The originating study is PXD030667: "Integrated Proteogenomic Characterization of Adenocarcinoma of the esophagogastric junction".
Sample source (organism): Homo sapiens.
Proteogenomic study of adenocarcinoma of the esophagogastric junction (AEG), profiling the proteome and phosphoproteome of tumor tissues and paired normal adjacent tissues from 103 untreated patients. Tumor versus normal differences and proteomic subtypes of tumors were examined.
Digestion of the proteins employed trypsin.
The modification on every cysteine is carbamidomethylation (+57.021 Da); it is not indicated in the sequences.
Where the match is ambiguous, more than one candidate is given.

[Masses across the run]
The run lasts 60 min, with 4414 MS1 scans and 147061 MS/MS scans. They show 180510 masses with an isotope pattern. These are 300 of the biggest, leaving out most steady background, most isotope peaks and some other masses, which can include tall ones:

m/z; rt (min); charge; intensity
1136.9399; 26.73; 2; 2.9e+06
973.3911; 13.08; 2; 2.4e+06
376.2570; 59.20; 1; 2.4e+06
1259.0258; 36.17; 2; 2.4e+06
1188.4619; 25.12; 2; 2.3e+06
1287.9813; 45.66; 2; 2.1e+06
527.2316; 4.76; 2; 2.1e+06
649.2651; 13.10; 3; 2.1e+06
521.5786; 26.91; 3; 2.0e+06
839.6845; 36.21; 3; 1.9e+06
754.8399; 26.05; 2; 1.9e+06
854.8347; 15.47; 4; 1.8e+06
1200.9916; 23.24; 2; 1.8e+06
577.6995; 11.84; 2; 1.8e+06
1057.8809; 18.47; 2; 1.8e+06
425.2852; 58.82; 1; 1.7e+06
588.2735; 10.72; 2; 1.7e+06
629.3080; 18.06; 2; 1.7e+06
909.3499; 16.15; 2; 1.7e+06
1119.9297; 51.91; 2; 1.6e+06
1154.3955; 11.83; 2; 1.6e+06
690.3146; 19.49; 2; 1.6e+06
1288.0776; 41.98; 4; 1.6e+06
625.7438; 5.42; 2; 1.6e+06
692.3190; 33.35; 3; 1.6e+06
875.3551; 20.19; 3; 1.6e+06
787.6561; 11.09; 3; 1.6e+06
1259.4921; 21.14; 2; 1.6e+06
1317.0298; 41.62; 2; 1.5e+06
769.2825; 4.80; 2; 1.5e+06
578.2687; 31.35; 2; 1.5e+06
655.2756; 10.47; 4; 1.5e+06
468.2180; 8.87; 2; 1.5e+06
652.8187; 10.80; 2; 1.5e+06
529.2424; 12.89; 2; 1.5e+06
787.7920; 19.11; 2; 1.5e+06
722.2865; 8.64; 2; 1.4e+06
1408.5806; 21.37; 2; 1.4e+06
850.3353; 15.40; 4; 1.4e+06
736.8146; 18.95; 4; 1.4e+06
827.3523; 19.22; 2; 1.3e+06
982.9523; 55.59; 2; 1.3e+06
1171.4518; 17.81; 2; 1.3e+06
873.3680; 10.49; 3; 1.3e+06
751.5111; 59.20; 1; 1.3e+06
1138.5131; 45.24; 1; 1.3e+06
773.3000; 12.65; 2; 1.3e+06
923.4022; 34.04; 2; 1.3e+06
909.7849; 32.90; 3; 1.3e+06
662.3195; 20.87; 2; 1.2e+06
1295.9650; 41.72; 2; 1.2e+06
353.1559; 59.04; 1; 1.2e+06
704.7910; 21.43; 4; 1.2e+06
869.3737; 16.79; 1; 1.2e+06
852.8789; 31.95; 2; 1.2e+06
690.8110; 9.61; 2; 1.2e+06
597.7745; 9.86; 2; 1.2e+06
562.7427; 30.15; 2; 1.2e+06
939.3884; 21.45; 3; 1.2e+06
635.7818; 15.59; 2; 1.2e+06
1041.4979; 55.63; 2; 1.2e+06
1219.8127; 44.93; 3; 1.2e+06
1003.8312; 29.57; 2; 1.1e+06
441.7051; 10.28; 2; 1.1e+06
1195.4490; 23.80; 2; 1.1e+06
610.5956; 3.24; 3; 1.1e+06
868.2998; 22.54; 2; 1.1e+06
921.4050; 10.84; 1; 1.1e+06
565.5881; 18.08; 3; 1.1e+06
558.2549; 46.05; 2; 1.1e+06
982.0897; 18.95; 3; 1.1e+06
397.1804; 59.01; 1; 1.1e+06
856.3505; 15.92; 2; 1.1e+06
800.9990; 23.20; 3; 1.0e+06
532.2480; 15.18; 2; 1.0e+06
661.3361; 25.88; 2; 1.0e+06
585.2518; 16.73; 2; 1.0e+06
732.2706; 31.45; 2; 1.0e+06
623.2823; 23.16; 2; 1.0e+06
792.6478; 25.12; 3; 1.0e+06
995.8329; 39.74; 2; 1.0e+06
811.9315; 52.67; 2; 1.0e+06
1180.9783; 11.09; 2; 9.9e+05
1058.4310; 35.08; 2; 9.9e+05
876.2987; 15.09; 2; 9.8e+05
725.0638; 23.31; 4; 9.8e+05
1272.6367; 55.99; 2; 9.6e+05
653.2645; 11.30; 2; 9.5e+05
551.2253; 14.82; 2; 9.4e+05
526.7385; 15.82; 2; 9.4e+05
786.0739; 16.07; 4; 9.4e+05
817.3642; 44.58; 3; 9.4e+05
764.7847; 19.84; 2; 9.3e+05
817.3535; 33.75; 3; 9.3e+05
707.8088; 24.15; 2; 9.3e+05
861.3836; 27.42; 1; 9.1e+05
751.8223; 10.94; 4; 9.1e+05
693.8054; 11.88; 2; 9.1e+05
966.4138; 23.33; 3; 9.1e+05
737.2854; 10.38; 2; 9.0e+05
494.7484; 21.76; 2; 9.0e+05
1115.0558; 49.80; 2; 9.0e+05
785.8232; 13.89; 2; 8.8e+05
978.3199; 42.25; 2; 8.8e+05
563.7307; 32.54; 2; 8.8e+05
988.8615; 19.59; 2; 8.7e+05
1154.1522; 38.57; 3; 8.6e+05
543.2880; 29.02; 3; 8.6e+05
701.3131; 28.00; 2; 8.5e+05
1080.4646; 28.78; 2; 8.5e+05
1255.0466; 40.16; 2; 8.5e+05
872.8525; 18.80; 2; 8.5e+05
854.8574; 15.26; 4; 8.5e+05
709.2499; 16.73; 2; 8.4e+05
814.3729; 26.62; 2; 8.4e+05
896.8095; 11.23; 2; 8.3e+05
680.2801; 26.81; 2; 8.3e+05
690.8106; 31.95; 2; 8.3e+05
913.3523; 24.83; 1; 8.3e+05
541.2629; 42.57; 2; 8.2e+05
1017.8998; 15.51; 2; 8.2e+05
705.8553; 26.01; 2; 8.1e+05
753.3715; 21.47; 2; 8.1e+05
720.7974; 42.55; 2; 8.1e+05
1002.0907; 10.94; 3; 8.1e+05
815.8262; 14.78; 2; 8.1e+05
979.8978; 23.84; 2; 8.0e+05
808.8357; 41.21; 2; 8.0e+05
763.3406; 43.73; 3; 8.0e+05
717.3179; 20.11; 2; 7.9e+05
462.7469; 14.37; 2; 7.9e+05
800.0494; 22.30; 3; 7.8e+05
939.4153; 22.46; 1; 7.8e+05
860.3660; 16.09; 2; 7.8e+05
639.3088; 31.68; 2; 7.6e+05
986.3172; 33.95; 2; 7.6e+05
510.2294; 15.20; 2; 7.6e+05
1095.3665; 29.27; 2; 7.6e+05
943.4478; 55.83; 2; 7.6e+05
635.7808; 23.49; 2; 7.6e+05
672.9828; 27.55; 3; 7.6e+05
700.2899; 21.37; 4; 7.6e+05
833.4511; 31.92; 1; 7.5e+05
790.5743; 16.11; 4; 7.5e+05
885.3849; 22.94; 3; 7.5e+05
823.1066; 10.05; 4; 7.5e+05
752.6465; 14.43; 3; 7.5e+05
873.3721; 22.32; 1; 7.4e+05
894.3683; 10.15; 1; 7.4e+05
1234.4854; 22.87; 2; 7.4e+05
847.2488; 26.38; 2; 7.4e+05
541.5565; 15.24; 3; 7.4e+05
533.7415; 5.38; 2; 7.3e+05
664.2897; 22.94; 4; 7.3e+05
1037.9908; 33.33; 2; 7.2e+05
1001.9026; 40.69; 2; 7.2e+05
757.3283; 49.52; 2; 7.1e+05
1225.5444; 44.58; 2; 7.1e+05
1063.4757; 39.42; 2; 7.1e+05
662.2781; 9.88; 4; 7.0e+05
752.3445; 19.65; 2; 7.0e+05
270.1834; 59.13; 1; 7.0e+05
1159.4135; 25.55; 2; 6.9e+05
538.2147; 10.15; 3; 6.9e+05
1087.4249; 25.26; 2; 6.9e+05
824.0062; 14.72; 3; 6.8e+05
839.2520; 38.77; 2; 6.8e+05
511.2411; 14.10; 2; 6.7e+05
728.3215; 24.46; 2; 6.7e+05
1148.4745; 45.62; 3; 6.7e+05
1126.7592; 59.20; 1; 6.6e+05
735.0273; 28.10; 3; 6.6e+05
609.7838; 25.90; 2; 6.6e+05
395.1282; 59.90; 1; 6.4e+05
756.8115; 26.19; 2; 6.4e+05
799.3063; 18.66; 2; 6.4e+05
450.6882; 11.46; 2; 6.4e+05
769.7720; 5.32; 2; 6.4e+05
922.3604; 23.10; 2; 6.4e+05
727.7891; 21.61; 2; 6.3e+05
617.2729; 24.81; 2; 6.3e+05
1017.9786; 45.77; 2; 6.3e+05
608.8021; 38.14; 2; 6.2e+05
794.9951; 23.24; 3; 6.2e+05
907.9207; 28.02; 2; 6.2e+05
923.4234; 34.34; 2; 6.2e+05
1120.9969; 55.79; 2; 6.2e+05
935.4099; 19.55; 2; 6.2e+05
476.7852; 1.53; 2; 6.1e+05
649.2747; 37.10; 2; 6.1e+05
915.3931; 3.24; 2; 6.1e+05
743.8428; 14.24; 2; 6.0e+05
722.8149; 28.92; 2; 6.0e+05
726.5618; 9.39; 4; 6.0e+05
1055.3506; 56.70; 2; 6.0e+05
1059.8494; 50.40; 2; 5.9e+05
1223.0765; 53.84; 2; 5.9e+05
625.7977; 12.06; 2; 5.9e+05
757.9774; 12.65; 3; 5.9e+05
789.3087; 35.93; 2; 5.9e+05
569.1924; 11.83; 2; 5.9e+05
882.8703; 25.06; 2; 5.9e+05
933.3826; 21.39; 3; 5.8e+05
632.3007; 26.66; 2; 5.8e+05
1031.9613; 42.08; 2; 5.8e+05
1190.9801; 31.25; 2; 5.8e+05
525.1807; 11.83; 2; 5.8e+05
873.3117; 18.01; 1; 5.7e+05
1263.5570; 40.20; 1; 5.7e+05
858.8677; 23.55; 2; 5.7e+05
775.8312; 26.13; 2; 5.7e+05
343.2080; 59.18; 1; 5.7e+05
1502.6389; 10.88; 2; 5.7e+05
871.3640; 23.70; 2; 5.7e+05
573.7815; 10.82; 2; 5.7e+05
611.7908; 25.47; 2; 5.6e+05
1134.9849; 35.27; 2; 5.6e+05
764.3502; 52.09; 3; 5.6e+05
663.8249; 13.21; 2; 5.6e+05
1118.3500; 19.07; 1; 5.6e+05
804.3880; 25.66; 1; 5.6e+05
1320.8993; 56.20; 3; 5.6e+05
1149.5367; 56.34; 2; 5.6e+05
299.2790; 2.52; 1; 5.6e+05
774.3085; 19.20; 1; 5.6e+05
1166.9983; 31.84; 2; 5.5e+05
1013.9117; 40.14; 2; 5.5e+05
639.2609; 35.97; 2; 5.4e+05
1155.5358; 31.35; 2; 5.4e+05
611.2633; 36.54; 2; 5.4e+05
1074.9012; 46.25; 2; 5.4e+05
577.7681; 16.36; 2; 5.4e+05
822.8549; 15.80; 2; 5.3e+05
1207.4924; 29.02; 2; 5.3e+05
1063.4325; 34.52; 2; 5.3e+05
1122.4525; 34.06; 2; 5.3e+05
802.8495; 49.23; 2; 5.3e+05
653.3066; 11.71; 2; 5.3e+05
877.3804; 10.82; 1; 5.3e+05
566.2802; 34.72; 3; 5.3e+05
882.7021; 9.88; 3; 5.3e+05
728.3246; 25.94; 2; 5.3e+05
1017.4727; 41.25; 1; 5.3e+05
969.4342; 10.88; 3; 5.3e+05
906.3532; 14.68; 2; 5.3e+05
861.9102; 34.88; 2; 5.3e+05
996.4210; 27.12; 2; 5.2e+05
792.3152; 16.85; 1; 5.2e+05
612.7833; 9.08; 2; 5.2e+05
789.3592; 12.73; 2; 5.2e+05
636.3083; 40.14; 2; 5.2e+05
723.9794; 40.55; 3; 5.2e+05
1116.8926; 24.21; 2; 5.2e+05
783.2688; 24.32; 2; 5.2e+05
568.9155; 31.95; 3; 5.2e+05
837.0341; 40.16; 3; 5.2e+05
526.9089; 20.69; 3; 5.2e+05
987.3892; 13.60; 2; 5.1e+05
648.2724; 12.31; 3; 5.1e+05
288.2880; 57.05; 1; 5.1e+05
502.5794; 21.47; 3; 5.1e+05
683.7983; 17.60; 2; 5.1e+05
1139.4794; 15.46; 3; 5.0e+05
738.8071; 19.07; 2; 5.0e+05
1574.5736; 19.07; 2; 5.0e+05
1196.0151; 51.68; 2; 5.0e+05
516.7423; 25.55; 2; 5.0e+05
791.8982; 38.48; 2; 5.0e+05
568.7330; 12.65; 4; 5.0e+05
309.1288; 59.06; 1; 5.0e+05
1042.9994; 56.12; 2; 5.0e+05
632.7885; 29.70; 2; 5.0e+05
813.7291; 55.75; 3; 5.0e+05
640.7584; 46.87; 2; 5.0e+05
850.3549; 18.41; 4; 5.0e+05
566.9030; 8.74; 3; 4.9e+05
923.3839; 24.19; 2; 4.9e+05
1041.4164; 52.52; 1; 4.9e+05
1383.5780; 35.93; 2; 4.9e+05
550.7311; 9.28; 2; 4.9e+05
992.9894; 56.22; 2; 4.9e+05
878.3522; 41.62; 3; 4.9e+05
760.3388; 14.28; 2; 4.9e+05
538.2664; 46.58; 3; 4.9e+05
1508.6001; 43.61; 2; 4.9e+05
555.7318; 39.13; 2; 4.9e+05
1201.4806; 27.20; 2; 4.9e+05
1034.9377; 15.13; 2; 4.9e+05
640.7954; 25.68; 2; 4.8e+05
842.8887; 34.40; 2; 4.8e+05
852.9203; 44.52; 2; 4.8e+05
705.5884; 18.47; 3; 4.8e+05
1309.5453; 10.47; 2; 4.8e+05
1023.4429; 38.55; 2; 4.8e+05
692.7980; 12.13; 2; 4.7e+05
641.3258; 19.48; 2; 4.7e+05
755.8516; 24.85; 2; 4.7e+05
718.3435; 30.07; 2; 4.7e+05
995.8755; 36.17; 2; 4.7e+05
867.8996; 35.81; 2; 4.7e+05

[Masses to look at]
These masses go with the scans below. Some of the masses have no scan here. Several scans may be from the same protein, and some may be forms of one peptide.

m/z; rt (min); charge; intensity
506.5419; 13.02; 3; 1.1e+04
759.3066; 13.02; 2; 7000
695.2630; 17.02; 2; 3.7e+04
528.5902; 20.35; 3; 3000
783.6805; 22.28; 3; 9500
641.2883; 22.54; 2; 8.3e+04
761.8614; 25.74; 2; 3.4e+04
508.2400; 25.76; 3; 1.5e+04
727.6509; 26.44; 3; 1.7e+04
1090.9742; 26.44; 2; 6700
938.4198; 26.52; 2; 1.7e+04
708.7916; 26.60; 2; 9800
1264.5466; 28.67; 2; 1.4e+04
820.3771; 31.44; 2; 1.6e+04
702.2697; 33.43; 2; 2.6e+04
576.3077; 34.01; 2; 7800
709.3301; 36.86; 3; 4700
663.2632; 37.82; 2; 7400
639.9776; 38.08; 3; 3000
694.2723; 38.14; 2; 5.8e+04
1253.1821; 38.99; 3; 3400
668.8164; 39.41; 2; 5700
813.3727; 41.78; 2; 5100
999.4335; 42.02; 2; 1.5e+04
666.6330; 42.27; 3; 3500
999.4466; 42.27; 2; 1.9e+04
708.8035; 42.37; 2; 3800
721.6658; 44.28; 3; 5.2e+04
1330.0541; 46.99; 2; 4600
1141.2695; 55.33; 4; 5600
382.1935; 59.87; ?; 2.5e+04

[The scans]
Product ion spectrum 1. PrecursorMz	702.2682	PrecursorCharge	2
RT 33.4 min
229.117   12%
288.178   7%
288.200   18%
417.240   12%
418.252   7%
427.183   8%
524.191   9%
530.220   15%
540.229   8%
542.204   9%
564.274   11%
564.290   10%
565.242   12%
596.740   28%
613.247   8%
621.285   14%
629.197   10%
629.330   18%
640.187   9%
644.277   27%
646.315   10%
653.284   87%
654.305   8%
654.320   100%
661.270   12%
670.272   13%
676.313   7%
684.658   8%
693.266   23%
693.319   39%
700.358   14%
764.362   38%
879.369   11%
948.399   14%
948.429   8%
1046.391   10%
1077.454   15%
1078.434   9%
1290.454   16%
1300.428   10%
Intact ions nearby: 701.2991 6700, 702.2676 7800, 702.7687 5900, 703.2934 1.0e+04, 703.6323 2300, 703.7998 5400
Possible identities:
#1 LDES[Phospho]DAEM[Oxidation]ELR (confidence 99%)
Source protein: Very-long-chain (3R)-3-hydroxyacyl-CoA dehydratase 3 (HACD3, Q9P035)
Annotated peaks: b2 at 229.117, y2 at 288.200, y3 at 417.240, b4-H3PO4 at 427.183, b5-H3PO4 at 542.204, y4 at 564.274, y10-H3PO4^2 at 596.740, b6-H3PO4 at 613.247, b5 at 640.187, parent-H3PO4^2 at 653.284, parent-CH4SO^2 at 670.272, parent-H2O^2 at 693.266, y5 at 693.319, y6-CH4SO at 700.358, y6 at 764.362, y7 at 879.369, y8-H3PO4 at 948.399, y8 at 1046.391, y9-H3PO4 at 1077.454, y10 at 1290.454

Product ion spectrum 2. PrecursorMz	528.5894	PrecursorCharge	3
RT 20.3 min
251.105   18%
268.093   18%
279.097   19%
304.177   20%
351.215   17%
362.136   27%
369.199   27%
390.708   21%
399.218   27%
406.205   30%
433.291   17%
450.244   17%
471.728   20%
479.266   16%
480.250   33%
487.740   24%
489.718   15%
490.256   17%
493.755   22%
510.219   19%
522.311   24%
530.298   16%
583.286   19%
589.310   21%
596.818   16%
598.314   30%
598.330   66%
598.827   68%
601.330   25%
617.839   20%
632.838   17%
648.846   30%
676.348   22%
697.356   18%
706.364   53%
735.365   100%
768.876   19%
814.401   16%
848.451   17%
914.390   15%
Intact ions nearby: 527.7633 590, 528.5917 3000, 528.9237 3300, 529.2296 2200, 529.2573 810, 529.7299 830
Possible identities:
#1 GDDTPLHLAASHGHR (confidence 90%)
Source protein: Scaffold protein ILK (ILK, Q13418)
Annotated peaks: y3 at 369.199, y11^2 at 598.330, y11^2+i at 598.827, y12^2 at 648.846, y13-H2O^2 at 697.356, y13^2 at 706.364, y7 at 735.365, y8 at 848.451

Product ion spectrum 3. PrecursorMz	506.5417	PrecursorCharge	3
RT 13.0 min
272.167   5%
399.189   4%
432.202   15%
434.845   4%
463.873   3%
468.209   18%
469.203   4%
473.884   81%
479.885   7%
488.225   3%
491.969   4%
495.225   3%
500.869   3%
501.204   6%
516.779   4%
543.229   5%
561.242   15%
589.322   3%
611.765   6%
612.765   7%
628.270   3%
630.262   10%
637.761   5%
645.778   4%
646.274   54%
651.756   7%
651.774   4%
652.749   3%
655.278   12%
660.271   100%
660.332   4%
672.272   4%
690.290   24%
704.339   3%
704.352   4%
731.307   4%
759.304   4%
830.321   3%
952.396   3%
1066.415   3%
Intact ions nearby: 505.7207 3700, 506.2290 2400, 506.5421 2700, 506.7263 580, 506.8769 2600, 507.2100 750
Possible identities:
#1 KS[Phospho]RDFNEECPR (confidence 99%)
Source protein: Scaffold protein ILK (ILK, Q13418)
Annotated peaks: y2 at 272.167, y3 at 432.202, parent-H3PO4^3 at 473.884, parent-NH3^3 at 500.869, y4-H2O at 543.229, y4 at 561.242, y9^2 at 611.765, y10-H3PO4^2 at 646.274, y5-H2O at 672.272, y5 at 690.290, y8 at 1066.415

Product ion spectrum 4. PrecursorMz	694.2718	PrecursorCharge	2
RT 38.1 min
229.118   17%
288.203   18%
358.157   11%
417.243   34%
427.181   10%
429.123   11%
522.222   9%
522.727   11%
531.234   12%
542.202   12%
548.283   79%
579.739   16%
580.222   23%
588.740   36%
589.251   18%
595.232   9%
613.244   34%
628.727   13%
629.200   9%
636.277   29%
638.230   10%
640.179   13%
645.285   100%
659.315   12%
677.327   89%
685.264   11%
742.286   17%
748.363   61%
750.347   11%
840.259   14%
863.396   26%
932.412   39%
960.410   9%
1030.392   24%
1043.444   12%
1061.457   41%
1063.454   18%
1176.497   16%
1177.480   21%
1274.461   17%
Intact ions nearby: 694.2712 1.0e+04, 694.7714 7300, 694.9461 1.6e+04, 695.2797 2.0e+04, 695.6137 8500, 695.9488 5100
Against scan 1, this peptide measures about 15.99 Da lighter. The peaks in common include that scan's b2, b5, y2 and y3. Shifted by that mass: scan 1's y4 to 548.283, y5 to 677.327, y6 to 748.363, y7 to 863.396, y8 to 1030.392.
Possible identities:
#1 LDES[Phospho]DAEMELR (confidence 99%)
Source protein: Very-long-chain (3R)-3-hydroxyacyl-CoA dehydratase 3 (HACD3, Q9P035)
Annotated peaks: b2 at 229.118, y2 at 288.203, b3 at 358.157, y3 at 417.243, b4-H3PO4 at 427.181, y9-H3PO4^2 at 531.234, b5-H3PO4 at 542.202, y4 at 548.283, y9^2 at 580.222, y10-H3PO4^2 at 588.740, b6-H3PO4 at 613.244, y10-H2O^2 at 628.727, b5 at 640.179, parent-H3PO4^2 at 645.285, y5-H2O at 659.315, y5 at 677.327, parent-H2O^2 at 685.264, b7-H3PO4 at 742.286, y6 at 748.363, b7 at 840.259, y7 at 863.396, y8-H3PO4 at 932.412, y8 at 1030.392, y9-H3PO4 at 1061.457, y10-H3PO4 at 1176.497, y10 at 1274.461

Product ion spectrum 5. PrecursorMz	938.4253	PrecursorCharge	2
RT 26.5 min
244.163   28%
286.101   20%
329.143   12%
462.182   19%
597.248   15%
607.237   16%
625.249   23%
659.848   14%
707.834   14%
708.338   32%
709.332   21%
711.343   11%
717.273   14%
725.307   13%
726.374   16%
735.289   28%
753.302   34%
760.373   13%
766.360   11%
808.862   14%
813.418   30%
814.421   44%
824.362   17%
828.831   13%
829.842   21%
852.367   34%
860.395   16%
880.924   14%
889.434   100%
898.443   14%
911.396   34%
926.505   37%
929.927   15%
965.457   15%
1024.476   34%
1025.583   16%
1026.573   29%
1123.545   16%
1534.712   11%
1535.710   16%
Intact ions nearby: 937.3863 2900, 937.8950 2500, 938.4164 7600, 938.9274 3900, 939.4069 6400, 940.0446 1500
Possible identities:
#1 ASTSDYQVISDRQT[Phospho]PK (confidence 98%)
Source protein: Nucleoporin NUP35 (NUP35, Q8NFH5)
Annotated peaks: y2 at 244.163, b4-H2O at 329.143, b5 at 462.182, a6 at 597.248, b6-H2O at 607.237, b6 at 625.249, y11^2 at 707.834, y5 at 709.332, a7 at 725.307, y6-H3PO4 at 726.374, b7-H2O at 735.289, b7 at 753.302, y13^2 at 808.862, y7-H3PO4 at 813.418, y6 at 824.362, b8 at 852.367, parent-H3PO4^2 at 889.434, y7 at 911.396, y8-H3PO4 at 926.505, parent-NH3^2 at 929.927, b9 at 965.457, y8 at 1024.476, y9-H3PO4 at 1025.583, y9 at 1123.545, b14-H3PO4 at 1534.712, b14-H3PO4+i at 1535.710

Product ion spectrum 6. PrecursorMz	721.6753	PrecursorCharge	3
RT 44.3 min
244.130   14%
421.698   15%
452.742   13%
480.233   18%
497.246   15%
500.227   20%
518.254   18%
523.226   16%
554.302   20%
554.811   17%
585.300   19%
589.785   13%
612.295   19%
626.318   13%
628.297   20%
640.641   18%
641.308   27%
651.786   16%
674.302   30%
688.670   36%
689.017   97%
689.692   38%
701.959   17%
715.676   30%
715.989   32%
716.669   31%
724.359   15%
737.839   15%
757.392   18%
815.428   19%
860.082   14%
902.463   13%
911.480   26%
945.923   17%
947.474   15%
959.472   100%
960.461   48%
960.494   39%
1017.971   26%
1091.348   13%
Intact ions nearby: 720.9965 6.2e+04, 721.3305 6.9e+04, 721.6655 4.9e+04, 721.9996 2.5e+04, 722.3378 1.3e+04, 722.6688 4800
Possible identities:
#1 KDPEASKAS[Phospho]PLPFEPWQR (confidence 35%)
Annotated peaks: b2 at 244.130, y7^2 at 480.233, b10-H3PO4^2 at 497.246, y9^2 at 585.300, b6 at 628.297, y16^3 at 640.641, parent-H3PO4^3 at 689.017, parent-H2O^3 at 715.676, y16-H3PO4^2 at 911.480, y7 at 959.472, y16^2 at 960.461, y17^2 at 1017.971

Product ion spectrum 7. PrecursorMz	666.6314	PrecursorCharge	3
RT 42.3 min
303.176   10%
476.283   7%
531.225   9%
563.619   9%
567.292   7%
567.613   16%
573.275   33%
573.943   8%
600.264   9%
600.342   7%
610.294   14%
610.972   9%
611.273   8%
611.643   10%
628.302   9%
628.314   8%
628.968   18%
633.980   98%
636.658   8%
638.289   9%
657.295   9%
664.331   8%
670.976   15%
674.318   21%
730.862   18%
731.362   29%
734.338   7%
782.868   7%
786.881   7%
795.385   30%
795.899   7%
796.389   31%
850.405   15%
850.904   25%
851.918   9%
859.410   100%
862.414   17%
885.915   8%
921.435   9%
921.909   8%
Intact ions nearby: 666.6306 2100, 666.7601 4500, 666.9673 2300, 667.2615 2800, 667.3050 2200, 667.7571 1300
Possible identities:
#1 S[Phospho]IQEIQELDKDDESLR (confidence 90%)
Source protein: Rho GDP-dissociation inhibitor 1 (ARHGDIA, P52565)
Annotated peaks: y14^3 at 573.275, y10^2 at 610.294, y15^3 at 610.972, parent-H3PO4^3 at 633.980, y11^2 at 674.318, y12^2 at 730.862, y12^2+i at 731.362, y6 at 734.338, y13-NH3^2 at 786.881, y13^2 at 795.385, y14-H2O^2 at 850.405, y14-NH3^2 at 850.904, y14^2 at 859.410, y7 at 862.414

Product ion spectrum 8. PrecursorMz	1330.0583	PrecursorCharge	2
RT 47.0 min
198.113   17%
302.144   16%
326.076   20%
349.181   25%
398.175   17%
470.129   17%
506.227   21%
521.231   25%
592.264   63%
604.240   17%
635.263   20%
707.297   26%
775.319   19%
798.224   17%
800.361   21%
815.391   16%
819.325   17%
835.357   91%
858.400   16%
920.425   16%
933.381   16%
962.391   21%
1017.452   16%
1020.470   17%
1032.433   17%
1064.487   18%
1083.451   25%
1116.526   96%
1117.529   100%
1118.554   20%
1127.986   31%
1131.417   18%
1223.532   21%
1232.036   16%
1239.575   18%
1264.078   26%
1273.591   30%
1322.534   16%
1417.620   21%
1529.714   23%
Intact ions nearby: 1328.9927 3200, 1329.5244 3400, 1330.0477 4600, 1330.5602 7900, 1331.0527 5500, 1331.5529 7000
Possible identities:
#1 GTEFAES[Phospho]ADAALQGDPALQDAGDSSR (confidence 90%)
Source protein: Glycophorin-C (GYPC, P04921)
Annotated peaks: y3 at 349.181, b5 at 506.227, y5 at 521.231, y6 at 592.264, b6 at 635.263, y7 at 707.297, b8-H3PO4 at 775.319, y8 at 835.357, y19-H2O^2 at 920.425, b11-H3PO4 at 1032.433, y11 at 1116.526, y11+i at 1117.529, b13-H3PO4 at 1273.591, y15 at 1529.714

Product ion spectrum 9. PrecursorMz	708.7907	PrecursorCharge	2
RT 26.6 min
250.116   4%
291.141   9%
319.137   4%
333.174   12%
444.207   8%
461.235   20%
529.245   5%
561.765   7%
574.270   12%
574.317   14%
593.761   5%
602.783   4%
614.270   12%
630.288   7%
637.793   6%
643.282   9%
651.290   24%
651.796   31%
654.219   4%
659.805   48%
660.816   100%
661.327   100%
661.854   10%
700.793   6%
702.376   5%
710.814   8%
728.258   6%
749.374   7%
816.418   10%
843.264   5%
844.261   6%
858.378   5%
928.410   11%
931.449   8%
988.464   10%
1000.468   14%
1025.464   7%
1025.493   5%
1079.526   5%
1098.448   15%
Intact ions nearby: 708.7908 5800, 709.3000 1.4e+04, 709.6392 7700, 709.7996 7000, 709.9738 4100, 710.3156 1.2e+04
Possible identities:
#1 T[Phospho]AFQEALDAAGDK (confidence 90%)
Source protein: Thioredoxin (TXN, P10599)
Annotated peaks: y5-NH3 at 444.207, y5 at 461.235, y11-NH3^2 at 574.270, b6-H3PO4 at 630.288, parent-H3PO4^2 at 659.805, b6 at 728.258, b10-H3PO4 at 1000.468, b10 at 1098.448

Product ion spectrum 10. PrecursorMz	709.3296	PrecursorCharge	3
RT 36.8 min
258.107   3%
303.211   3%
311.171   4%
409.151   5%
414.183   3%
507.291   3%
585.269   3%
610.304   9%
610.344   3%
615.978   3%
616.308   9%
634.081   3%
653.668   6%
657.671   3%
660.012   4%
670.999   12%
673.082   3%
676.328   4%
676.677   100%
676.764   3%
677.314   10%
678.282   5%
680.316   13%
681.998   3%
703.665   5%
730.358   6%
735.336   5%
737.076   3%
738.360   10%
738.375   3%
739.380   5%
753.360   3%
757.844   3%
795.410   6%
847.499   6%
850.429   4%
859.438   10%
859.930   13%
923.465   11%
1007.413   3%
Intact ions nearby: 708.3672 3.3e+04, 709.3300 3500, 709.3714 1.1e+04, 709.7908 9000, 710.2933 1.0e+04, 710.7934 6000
Relative to scan 7, this peptide measures about 128.09 Da heavier. Shifted by that mass, divided by the ion's charge: scan 7's y11^2 to 738.375 (y12^2 here), y13^2 to 859.438 (y14^2 here), y14^2 to 923.465 (y15^2 here), y14^3 to 615.978 (y15^3 here).
Possible identities:
#1 S[Phospho]IQEIQELDKDDESLRK (confidence 90%)
Source protein: Rho GDP-dissociation inhibitor 1 (ARHGDIA, P52565)
Annotated peaks: b3-H3PO4 at 311.171, b3 at 409.151, y15^3 at 615.978, parent-H3PO4^3 at 676.677, parent-NH3^3 at 703.665, y12^2 at 738.375, y14-H2O^2 at 850.429, y14^2 at 859.438, y15^2 at 923.465

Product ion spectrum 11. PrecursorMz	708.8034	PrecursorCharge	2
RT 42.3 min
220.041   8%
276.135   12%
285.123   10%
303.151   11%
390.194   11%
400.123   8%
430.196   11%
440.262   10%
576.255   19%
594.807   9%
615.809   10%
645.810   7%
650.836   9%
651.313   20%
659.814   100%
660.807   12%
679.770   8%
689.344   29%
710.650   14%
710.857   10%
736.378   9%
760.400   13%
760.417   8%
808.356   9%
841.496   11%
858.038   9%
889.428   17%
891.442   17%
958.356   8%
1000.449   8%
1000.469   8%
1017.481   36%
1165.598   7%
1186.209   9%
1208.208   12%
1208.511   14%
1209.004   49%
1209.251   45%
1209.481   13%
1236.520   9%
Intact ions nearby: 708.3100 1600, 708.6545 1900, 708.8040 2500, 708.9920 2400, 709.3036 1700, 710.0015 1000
Possible identities:
#1 T[Phospho]AFQEALDAAGDK (confidence 99%)
Source protein: Thioredoxin (TXN, P10599)
Annotated peaks: y4 at 390.194, b3 at 400.123, y6 at 576.255, parent-H3PO4^2 at 659.814, y7 at 689.344, y9 at 889.428, y10-NH3 at 1000.449, b10-H3PO4 at 1000.469, y10 at 1017.481

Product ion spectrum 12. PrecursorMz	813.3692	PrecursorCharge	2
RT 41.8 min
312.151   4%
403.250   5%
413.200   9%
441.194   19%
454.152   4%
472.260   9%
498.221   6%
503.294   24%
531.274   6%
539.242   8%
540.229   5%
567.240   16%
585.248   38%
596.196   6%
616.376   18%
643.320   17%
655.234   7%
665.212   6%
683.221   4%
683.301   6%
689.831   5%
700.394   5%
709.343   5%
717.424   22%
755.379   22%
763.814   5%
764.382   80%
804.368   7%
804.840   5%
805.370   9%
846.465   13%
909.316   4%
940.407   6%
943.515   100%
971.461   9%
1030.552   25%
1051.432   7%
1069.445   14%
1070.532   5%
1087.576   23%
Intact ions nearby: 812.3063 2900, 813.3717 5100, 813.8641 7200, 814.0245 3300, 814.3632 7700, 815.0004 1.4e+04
Possible identities:
#1 LES[Phospho]EGSPETLTNLR (confidence 99%)
Source protein: Very-long-chain (3R)-3-hydroxyacyl-CoA dehydratase 3 (HACD3, Q9P035)
Annotated peaks: b3-H3PO4 at 312.151, b4-H3PO4 at 441.194, y8^2 at 472.260, b5-H3PO4 at 498.221, y4 at 503.294, b6-H3PO4 at 585.248, b5 at 596.196, y5 at 616.376, y12-H3PO4^2 at 643.320, a6 at 655.234, b6-H2O at 665.212, b6 at 683.221, y12-H2O^2 at 683.301, y6-NH3 at 700.394, y6 at 717.424, parent-H3PO4^2 at 764.382, parent-H2O^2 at 804.368, y7 at 846.465, b8 at 909.316, y8 at 943.515, y9 at 1030.552, y10-NH3 at 1070.532, y10 at 1087.576

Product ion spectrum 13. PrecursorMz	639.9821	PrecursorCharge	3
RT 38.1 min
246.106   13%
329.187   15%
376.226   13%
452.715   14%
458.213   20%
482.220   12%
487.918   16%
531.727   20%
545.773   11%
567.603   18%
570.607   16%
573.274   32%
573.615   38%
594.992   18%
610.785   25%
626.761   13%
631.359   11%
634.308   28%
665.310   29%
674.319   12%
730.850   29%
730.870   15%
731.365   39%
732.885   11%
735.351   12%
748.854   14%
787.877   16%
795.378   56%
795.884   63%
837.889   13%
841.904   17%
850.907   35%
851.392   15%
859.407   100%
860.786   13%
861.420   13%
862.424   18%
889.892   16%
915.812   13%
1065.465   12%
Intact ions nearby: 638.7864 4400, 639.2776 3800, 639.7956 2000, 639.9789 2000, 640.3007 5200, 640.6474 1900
Against scan 7, this peptide measures about 79.95 Da lighter. Shared peaks include that scan's y7, y11^2, y12^2, y13^2, y14^2 and y14^3.
Possible identities:
#1 SIQEIQELDKDDESLR (confidence 90%)
Source protein: Rho GDP-dissociation inhibitor 1 (ARHGDIA, P52565)
Annotated peaks: b3 at 329.187, y9^2 at 545.773, y14^3 at 573.274, parent-NH3^3 at 634.308, y11-H2O^2 at 665.310, y11^2 at 674.319, y12^2 at 730.870, y13^2 at 795.378, y13^2+i at 795.884, y14-NH3^2 at 850.907, y14^2 at 859.407, y7 at 862.424

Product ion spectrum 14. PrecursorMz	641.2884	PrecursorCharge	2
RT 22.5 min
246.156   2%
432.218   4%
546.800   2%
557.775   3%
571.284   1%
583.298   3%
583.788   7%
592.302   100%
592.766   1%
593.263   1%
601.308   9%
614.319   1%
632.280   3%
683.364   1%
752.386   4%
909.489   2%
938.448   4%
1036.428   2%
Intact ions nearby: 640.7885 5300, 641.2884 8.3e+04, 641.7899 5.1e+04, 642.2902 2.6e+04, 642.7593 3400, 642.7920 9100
Possible identities:
#1 PCGVRLS[Phospho]GEAR (confidence 99%)
Source protein: Proteasome activator complex subunit 2 (PSME2, Q9UL46)
Annotated peaks: y2 at 246.156, y4 at 432.218, parent-H3PO4^2 at 592.302, y10^2 at 592.766, y10^2+i at 593.263, y6-H3PO4 at 614.319, b6 at 683.364, b7-H3PO4 at 752.386, b9-H3PO4 at 938.448, b9 at 1036.428

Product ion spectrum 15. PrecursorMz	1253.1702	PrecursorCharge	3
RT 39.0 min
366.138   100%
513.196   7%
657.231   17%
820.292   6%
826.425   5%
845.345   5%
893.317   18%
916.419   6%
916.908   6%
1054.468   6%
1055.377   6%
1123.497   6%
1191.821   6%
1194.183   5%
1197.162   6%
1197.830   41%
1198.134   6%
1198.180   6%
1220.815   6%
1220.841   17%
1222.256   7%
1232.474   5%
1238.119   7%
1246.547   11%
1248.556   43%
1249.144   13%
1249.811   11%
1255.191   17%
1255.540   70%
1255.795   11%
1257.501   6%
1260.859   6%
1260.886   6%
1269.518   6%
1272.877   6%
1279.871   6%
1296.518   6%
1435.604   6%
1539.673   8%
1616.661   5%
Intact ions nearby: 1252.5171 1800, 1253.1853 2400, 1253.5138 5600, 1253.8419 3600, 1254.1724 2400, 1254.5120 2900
Possible identities: none found

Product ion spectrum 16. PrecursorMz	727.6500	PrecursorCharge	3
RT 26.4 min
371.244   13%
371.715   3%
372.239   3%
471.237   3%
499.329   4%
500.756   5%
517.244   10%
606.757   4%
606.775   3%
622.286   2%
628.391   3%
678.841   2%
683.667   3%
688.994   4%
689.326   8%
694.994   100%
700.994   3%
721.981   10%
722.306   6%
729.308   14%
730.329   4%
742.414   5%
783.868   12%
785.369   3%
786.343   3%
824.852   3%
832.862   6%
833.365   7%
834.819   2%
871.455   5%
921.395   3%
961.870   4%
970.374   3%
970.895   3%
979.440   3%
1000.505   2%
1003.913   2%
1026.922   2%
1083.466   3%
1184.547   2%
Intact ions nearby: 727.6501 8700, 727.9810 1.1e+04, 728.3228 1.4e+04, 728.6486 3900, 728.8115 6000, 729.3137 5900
Possible identities:
#1 KLCDPDGLS[Phospho]DEEDQKPVR (confidence 99%)
Source protein: Protein cramped-like (CRAMP1, Q96RY5)
Annotated peaks: y3 at 371.244, y6^2 at 371.715, y4 at 499.329, y8^2 at 500.756, b4 at 517.244, b11-H3PO4^2 at 606.757, parent-H3PO4^3 at 694.994, parent-NH3^3 at 721.981, y6 at 742.414, y14-H3PO4^2 at 783.868, b7 at 786.343, y14^2 at 832.862, y14^2+i at 833.365, y7 at 871.455, y16-H3PO4^2 at 921.395, y16-NH3^2 at 961.870, y16^2 at 970.374, y8 at 1000.505, b17^2 at 1003.913, y17^2 at 1026.922, b10-H3PO4 at 1083.466, y10-H3PO4 at 1184.547

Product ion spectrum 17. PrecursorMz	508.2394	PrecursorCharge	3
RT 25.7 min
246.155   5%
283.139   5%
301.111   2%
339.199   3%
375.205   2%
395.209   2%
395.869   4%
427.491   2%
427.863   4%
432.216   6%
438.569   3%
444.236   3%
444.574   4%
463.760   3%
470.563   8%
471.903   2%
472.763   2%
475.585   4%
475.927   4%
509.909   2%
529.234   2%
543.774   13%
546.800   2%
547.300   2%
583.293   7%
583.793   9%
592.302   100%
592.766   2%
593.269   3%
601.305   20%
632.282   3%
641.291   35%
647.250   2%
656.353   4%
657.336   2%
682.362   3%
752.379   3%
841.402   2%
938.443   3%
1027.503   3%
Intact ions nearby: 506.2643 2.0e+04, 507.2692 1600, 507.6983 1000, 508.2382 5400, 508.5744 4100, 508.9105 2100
Compared with scan 14, the neutral mass is about 241.13 Da heavier. Shared peaks include that scan's y2, y4 and y10^2.
Possible identities:
#1 [Acetyl]-AKPCGVRLS[Phospho]GEAR (confidence 99%)
Source protein: Proteasome activator complex subunit 2 (PSME2, Q9UL46)
Annotated peaks: y2 at 246.155, b3 at 339.199, y3 at 375.205, y11^3 at 427.863, y4 at 432.216, y9-H3PO4^2 at 463.760, y12^3 at 470.563, parent-H3PO4^3 at 475.585, y10-H3PO4^2 at 543.774, y11-H3PO4^2 at 592.302, y10^2 at 592.766, y11-H2O^2 at 632.282, y11^2 at 641.291, y12-H3PO4^2 at 656.353

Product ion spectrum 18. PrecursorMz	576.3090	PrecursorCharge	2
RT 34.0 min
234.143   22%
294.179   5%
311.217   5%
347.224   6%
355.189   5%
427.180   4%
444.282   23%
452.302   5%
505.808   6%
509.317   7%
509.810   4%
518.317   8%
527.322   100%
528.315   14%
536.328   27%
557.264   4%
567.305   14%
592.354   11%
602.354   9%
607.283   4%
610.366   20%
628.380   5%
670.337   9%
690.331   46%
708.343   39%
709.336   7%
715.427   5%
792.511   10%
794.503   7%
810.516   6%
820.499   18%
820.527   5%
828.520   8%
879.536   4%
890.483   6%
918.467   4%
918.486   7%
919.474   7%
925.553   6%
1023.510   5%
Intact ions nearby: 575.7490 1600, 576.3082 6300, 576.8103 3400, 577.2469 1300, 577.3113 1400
Possible identities:
#1 RS[Phospho]ILGTPLSK (confidence 99%)
Source protein: Myotubularin-related protein 10 (MTMR10, Q9NXD2)
Annotated peaks: y2 at 234.143, y3 at 347.224, y4 at 444.282, b4-H3PO4 at 452.302, b5-H3PO4 at 509.317, parent-H3PO4^2 at 527.322, parent-H2O^2 at 567.305, y6 at 602.354, b6-H3PO4 at 610.366, b6-H2O at 690.331, b6 at 708.343, y7 at 715.427, y8-H2O at 810.516, b8-H3PO4 at 820.499, y8 at 828.520, a8 at 890.483, b8 at 918.486

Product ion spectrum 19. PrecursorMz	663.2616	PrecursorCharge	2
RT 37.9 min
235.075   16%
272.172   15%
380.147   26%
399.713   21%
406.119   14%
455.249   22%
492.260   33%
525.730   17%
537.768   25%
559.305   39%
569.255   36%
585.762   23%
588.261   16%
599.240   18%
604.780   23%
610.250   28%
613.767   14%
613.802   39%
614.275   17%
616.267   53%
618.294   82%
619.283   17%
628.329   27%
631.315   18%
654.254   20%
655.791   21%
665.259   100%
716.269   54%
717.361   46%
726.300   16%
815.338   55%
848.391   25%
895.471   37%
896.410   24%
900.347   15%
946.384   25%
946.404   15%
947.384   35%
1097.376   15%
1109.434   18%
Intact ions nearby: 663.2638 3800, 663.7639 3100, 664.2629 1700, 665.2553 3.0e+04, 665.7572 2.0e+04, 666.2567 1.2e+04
Possible identities:
#1 TDYMVGS[Phospho]YGPR (confidence 99%)
Source protein: Rho GDP-dissociation inhibitor 1 (ARHGDIA, P52565)
Annotated peaks: y2 at 272.172, b3 at 380.147, y4 at 492.260, b5 at 610.250, parent-H3PO4^2 at 614.275, y6-H3PO4 at 618.294, parent-H2O^2 at 654.254, y6 at 716.269, y7-H3PO4 at 717.361, y7 at 815.338, y8 at 946.384, y9 at 1109.434

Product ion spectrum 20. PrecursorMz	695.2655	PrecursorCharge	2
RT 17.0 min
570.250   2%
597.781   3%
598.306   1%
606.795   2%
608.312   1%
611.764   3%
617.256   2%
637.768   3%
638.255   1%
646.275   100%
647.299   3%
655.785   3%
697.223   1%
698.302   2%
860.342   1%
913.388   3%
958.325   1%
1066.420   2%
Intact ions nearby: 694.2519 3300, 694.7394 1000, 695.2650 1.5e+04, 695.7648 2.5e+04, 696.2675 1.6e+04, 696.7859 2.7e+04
Possible identities:
#1 S[Phospho]RDFNEECPR (confidence 90%)
Source protein: Scaffold protein ILK (ILK, Q13418)
Annotated peaks: y9^2 at 611.764, parent-H3PO4^2 at 646.275, b7-H3PO4 at 860.342, b7 at 958.325, y8 at 1066.420

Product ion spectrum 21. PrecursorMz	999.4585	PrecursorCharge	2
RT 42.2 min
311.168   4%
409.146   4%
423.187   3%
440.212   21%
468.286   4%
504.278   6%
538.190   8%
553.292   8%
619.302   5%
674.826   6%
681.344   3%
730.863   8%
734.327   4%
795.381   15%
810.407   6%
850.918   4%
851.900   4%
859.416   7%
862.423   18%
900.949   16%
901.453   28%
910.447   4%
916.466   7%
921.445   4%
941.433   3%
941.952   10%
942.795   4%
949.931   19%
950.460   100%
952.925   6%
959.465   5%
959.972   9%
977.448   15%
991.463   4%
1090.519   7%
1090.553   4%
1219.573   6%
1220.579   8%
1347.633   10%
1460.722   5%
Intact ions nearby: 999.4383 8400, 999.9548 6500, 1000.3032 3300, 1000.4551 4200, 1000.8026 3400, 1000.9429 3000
The same neutral mass as scan 7, in a different charge state and at about the same time. The peaks in common include scan 7's y6, y7, y12^2, y13^2 and y14^2.
Possible identities:
#1 S[Phospho]IQEIQELDKDDESLR (confidence 99%)
Source protein: Rho GDP-dissociation inhibitor 1 (ARHGDIA, P52565)
Annotated peaks: b3-H3PO4 at 311.168, b3 at 409.146, b4-H3PO4 at 440.212, y4 at 504.278, b4 at 538.190, b5-H3PO4 at 553.292, y5 at 619.302, b6-H3PO4 at 681.344, y12^2 at 730.863, y6 at 734.327, y13^2 at 795.381, b7-H3PO4 at 810.407, y14^2 at 859.416, y7 at 862.423, parent-H3PO4^2 at 950.460, y8 at 977.448, y10 at 1219.573, y10+i at 1220.579, y11 at 1347.633, y12 at 1460.722

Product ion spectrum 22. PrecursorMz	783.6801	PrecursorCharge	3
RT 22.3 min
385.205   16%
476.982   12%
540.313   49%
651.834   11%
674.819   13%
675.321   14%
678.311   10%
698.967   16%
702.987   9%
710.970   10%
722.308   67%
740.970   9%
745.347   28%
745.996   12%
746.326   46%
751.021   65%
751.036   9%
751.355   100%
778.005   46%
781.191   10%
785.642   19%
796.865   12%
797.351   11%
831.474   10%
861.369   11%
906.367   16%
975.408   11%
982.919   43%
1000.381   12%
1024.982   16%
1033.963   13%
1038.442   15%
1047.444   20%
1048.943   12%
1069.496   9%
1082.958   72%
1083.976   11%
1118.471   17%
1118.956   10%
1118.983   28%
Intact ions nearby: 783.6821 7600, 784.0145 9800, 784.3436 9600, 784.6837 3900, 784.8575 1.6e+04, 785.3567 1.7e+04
Possible identities:
#1 IAAENEEDEHS[Phospho]VNYKPPAQK (confidence 70%)
#2 IAAENEEDEHSVNY[Phospho]KPPAQK (confidence 20%)
Source protein: Rho GDP-dissociation inhibitor 1 (ARHGDIA, P52565)
Annotated peaks (first sequence): b4 at 385.205, y5 at 540.313, y11^2 at 674.819, y11^2+i at 675.321, y18^3 at 722.308, parent-H3PO4^3 at 751.021, parent-H3PO4^3+i at 751.355, parent-NH3^3 at 778.005, y13^2 at 796.865, y7 at 831.474, y14^2 at 861.369, y16^2 at 982.919, y18-H3PO4^2 at 1033.963, y17-H2O^2 at 1038.442, y17^2 at 1047.444, y19-H3PO4^2 at 1069.496, y18^2 at 1082.958, y19^2 at 1118.471

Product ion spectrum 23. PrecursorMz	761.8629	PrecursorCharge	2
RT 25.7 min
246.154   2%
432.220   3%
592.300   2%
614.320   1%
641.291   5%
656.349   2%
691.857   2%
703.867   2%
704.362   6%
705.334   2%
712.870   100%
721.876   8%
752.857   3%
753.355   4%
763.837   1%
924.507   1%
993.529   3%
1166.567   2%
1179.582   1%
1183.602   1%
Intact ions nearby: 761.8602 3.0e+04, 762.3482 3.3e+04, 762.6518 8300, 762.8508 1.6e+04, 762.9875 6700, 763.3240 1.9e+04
The same neutral mass as scan 17, at another charge and at about the same time. Recurring here: that scan's y2, y4 and y11^2.
Possible identities:
#1 [Acetyl]-AKPCGVRLS[Phospho]GEAR (confidence 99%)
Source protein: Proteasome activator complex subunit 2 (PSME2, Q9UL46)
Annotated peaks: y2 at 246.154, y4 at 432.220, y11-H3PO4^2 at 592.300, y6-H3PO4 at 614.320, y11^2 at 641.291, y12-H3PO4^2 at 656.349, y12^2 at 705.334, parent-H3PO4^2 at 712.870, parent-H2O^2 at 752.857, parent-NH3^2 at 753.355, b8 at 924.507, b9-H3PO4 at 993.529, b11-H3PO4 at 1179.582, y11-H3PO4 at 1183.602

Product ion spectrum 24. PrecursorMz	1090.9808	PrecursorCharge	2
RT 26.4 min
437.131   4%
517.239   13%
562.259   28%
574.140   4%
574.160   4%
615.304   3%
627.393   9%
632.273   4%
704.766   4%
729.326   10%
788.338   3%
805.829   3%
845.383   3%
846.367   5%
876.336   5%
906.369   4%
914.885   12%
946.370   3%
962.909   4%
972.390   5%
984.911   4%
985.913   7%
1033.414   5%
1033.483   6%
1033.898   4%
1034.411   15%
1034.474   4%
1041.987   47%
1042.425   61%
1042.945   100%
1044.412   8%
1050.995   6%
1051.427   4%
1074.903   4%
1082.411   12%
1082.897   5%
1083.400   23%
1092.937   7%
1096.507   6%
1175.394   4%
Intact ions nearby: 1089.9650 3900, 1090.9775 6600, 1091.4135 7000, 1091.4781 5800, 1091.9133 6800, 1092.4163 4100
Possible identities:
#1 KLCDPDGLS[Phospho]DEEDQKPVR (confidence 60%)
Source protein: Protein cramped-like (CRAMP1, Q96RY5), if the peptide is right
Annotated peaks: b4 at 517.239, y5 at 627.393, b6 at 729.326, parent-H3PO4^2 at 1041.987

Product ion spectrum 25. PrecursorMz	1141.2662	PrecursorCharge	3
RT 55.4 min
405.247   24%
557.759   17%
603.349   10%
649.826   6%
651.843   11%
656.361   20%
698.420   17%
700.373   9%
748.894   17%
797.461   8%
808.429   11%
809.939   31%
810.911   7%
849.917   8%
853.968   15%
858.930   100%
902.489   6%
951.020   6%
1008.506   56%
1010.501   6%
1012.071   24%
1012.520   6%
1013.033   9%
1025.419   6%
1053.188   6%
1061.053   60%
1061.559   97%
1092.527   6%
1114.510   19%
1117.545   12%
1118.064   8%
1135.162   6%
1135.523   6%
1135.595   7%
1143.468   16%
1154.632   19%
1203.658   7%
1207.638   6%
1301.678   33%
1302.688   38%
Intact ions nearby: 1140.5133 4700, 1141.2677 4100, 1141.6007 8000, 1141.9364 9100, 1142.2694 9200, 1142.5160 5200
Possible identities:
#1 AQHLSATVAEPPVPPPLPPPTPLPPPS[Phospho]PPSEVK (confidence 60%)
Source protein: Zinc finger protein 526 (ZNF526, Q8TF50), if the peptide is right
Annotated peaks: internal PPPL at 405.247, y10^2 at 557.759, internal PLPPPT at 603.349, y6 at 656.361, b8 at 808.429, y16-H3PO4^2 at 809.939, y16-H2O^2 at 849.917, y16^2 at 858.930, b10 at 1008.506, y20-H3PO4^2 at 1012.071, y19^2 at 1012.520, y20^2 at 1061.053, y20^2+i at 1061.559, y10 at 1114.510, parent-NH3^3 at 1135.595, b23^2 at 1154.632, y23^2 at 1207.638, b13 at 1301.678, b13+i at 1302.688

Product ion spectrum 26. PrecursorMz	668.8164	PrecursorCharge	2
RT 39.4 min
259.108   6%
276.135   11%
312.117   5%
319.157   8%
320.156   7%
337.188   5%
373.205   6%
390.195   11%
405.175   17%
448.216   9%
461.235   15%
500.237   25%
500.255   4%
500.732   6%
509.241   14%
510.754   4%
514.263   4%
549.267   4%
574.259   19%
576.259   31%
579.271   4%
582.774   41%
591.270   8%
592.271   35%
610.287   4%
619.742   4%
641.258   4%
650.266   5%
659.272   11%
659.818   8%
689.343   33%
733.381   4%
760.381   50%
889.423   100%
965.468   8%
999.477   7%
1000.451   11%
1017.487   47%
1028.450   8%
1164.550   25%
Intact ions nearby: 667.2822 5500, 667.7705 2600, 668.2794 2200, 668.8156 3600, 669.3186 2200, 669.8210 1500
Compared with scan 11, the neutral mass is about 79.97 Da lighter. The peaks in common include scan 11's y4, y6, y7, y9 and y10. Moved by the same mass: that scan's b3 to 320.156.
Possible identities:
#1 TAFQEALDAAGDK (confidence 99%)
Source protein: Thioredoxin (TXN, P10599)
Annotated peaks: y3 at 319.157, b3 at 320.156, y4 at 390.195, internal FQE at 405.175, b4 at 448.216, y5 at 461.235, y10-H2O^2 at 500.237, y10-NH3^2 at 500.732, y10^2 at 509.241, y11-NH3^2 at 574.259, y6 at 576.259, y11^2 at 582.774, parent-H2O^2 at 659.818, y7 at 689.343, y8 at 760.381, y9 at 889.423, y10-H2O at 999.477, y10-NH3 at 1000.451, y10 at 1017.487, y11 at 1164.550

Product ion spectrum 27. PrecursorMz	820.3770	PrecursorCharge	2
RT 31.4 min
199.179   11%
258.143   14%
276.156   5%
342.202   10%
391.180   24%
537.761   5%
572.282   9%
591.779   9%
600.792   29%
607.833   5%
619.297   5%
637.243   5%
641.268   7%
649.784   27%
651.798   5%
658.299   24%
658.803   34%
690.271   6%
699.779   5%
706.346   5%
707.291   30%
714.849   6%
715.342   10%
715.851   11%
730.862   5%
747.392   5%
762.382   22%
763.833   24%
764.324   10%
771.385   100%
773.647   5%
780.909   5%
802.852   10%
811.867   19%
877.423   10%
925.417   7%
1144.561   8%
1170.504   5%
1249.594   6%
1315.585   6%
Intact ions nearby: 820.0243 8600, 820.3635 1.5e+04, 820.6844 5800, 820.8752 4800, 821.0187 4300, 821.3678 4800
Possible identities:
#1 LLDGPS[Phospho]TEKDLDEK (confidence 75%)
#2 LLDGPST[Phospho]EKDLDEK (confidence 25%)
Source protein: Transcription elongation factor A protein 1 (TCEA1, P23193)
Annotated peaks (first sequence): a2 at 199.179, y2-H2O at 258.143, y2 at 276.156, b3 at 342.202, y3 at 391.180, y10-H3PO4^2 at 572.282, y11-H3PO4^2 at 600.792, y5 at 619.297, y11-NH3^2 at 641.268, y11^2 at 649.784, y12-H3PO4^2 at 658.299, y12-H3PO4^2+i at 658.803, y12^2 at 707.291, y13-H3PO4^2 at 714.849, y6 at 747.392, y13^2 at 763.833, b7 at 764.324, parent-H3PO4^2 at 771.385, parent-NH3^2 at 811.867, b11 at 1249.594, y12-H3PO4 at 1315.585

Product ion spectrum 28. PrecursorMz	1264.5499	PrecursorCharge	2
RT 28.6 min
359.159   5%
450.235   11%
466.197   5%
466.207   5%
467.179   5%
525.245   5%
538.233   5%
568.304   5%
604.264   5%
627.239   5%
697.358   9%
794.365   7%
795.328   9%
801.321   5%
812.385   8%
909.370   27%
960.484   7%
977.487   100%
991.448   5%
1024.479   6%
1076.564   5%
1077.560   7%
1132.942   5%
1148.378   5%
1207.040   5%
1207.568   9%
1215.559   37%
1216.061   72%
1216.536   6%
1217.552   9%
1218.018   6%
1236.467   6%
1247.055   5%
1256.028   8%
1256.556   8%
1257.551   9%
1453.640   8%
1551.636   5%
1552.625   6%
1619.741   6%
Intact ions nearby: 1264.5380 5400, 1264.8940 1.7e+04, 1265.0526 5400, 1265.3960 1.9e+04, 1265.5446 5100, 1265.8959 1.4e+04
Possible identities:
#1 GKLS[Phospho]AEENPDDSEVPSSSGINSTK (confidence 90%)
Source protein: General transcription factor 3C polypeptide 3 (GTF3C3, Q9Y5Q9)
Annotated peaks: internal PSSS at 359.159, b4 at 466.207, b6-H3PO4 at 568.304, b7-H3PO4 at 697.358, b7 at 795.328, b8 at 909.370, y10 at 977.487, b20-H3PO4^2 at 991.448, y11 at 1076.564, parent-H3PO4^2 at 1215.559, parent-H3PO4^2+i at 1216.061, b11 at 1236.467, parent-NH3^2 at 1256.028, b14-H3PO4 at 1453.640, b14 at 1551.636, y16 at 1619.741

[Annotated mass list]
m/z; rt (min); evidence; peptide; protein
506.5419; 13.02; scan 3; KS[Phospho]RDFNEECPR; ILK
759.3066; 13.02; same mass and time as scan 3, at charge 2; KS[Phospho]RDFNEECPR; ILK
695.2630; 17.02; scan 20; S[Phospho]RDFNEECPR; ILK
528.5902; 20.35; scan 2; GDDTPLHLAASHGHR; ILK
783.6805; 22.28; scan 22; IAAENEEDEHS[Phospho]VNYKPPAQK (site uncertain); ARHGDIA
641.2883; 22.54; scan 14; PCGVRLS[Phospho]GEAR; PSME2
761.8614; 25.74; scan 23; [Acetyl]-AKPCGVRLS[Phospho]GEAR; PSME2
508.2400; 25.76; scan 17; [Acetyl]-AKPCGVRLS[Phospho]GEAR; PSME2
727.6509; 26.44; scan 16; KLCDPDGLS[Phospho]DEEDQKPVR; CRAMP1
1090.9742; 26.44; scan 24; KLCDPDGLS[Phospho]DEEDQKPVR (uncertain); CRAMP1, if the peptide is right
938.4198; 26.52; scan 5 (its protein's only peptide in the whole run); ASTSDYQVISDRQT[Phospho]PK; NUP35 (rests on one peptide)
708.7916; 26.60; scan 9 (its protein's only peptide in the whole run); T[Phospho]AFQEALDAAGDK; TXN (rests on one peptide)
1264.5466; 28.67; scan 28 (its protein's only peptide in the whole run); GKLS[Phospho]AEENPDDSEVPSSSGINSTK; GTF3C3 (rests on one peptide)
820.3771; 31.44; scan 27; LLDGPS[Phospho]TEKDLDEK (site uncertain); TCEA1
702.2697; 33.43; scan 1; LDES[Phospho]DAEM[Oxidation]ELR; HACD3
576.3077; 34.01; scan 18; RS[Phospho]ILGTPLSK; MTMR10
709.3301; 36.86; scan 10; S[Phospho]IQEIQELDKDDESLRK; ARHGDIA
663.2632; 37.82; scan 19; TDYMVGS[Phospho]YGPR; ARHGDIA
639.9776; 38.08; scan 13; SIQEIQELDKDDESLR; ARHGDIA
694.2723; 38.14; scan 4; LDES[Phospho]DAEMELR; HACD3
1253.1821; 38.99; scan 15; no label; -
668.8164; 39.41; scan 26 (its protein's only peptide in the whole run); TAFQEALDAAGDK; TXN (rests on one peptide)
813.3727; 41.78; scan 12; LES[Phospho]EGSPETLTNLR; HACD3
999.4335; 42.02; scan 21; S[Phospho]IQEIQELDKDDESLR; ARHGDIA
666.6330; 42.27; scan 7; S[Phospho]IQEIQELDKDDESLR; ARHGDIA
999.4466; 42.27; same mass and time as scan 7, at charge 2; S[Phospho]IQEIQELDKDDESLR; ARHGDIA
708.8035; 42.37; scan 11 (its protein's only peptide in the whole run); T[Phospho]AFQEALDAAGDK; TXN (rests on one peptide)
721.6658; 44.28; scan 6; KDPEASKAS[Phospho]PLPFEPWQR (only a guess); -
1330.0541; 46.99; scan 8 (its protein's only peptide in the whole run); GTEFAES[Phospho]ADAALQGDPALQDAGDSSR; GYPC (rests on one peptide)
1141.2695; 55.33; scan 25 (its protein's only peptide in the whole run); AQHLSATVAEPPVPPPLPPPTPLPPPS[Phospho]PPSEVK (uncertain); ZNF526, if the peptide is right (rests on one peptide)
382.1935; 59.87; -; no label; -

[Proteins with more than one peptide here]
- Scans 1, 4 and 12: 2 peptides of Very-long-chain (3R)-3-hydroxyacyl-CoA dehydratase 3 (HACD3, Q9P035). These scans cover residues 111-121 and 133-146 of its 362 residues.
- Scans 2, 3 and 20: 3 peptides of Scaffold protein ILK (ILK, Q13418). These scans cover residues 66-80 and 231-241 of its 452 residues.
- Scans 7, 10, 13, 19, 21 and 22: 4 peptides of Rho GDP-dissociation inhibitor 1 (ARHGDIA, P52565). These scans cover residues 14-50 and 142-152 of its 204 residues.
- Scans 14, 17 and 23: 2 peptides of Proteasome activator complex subunit 2 (PSME2, Q9UL46). These scans cover residues 2-14 of its 239 residues.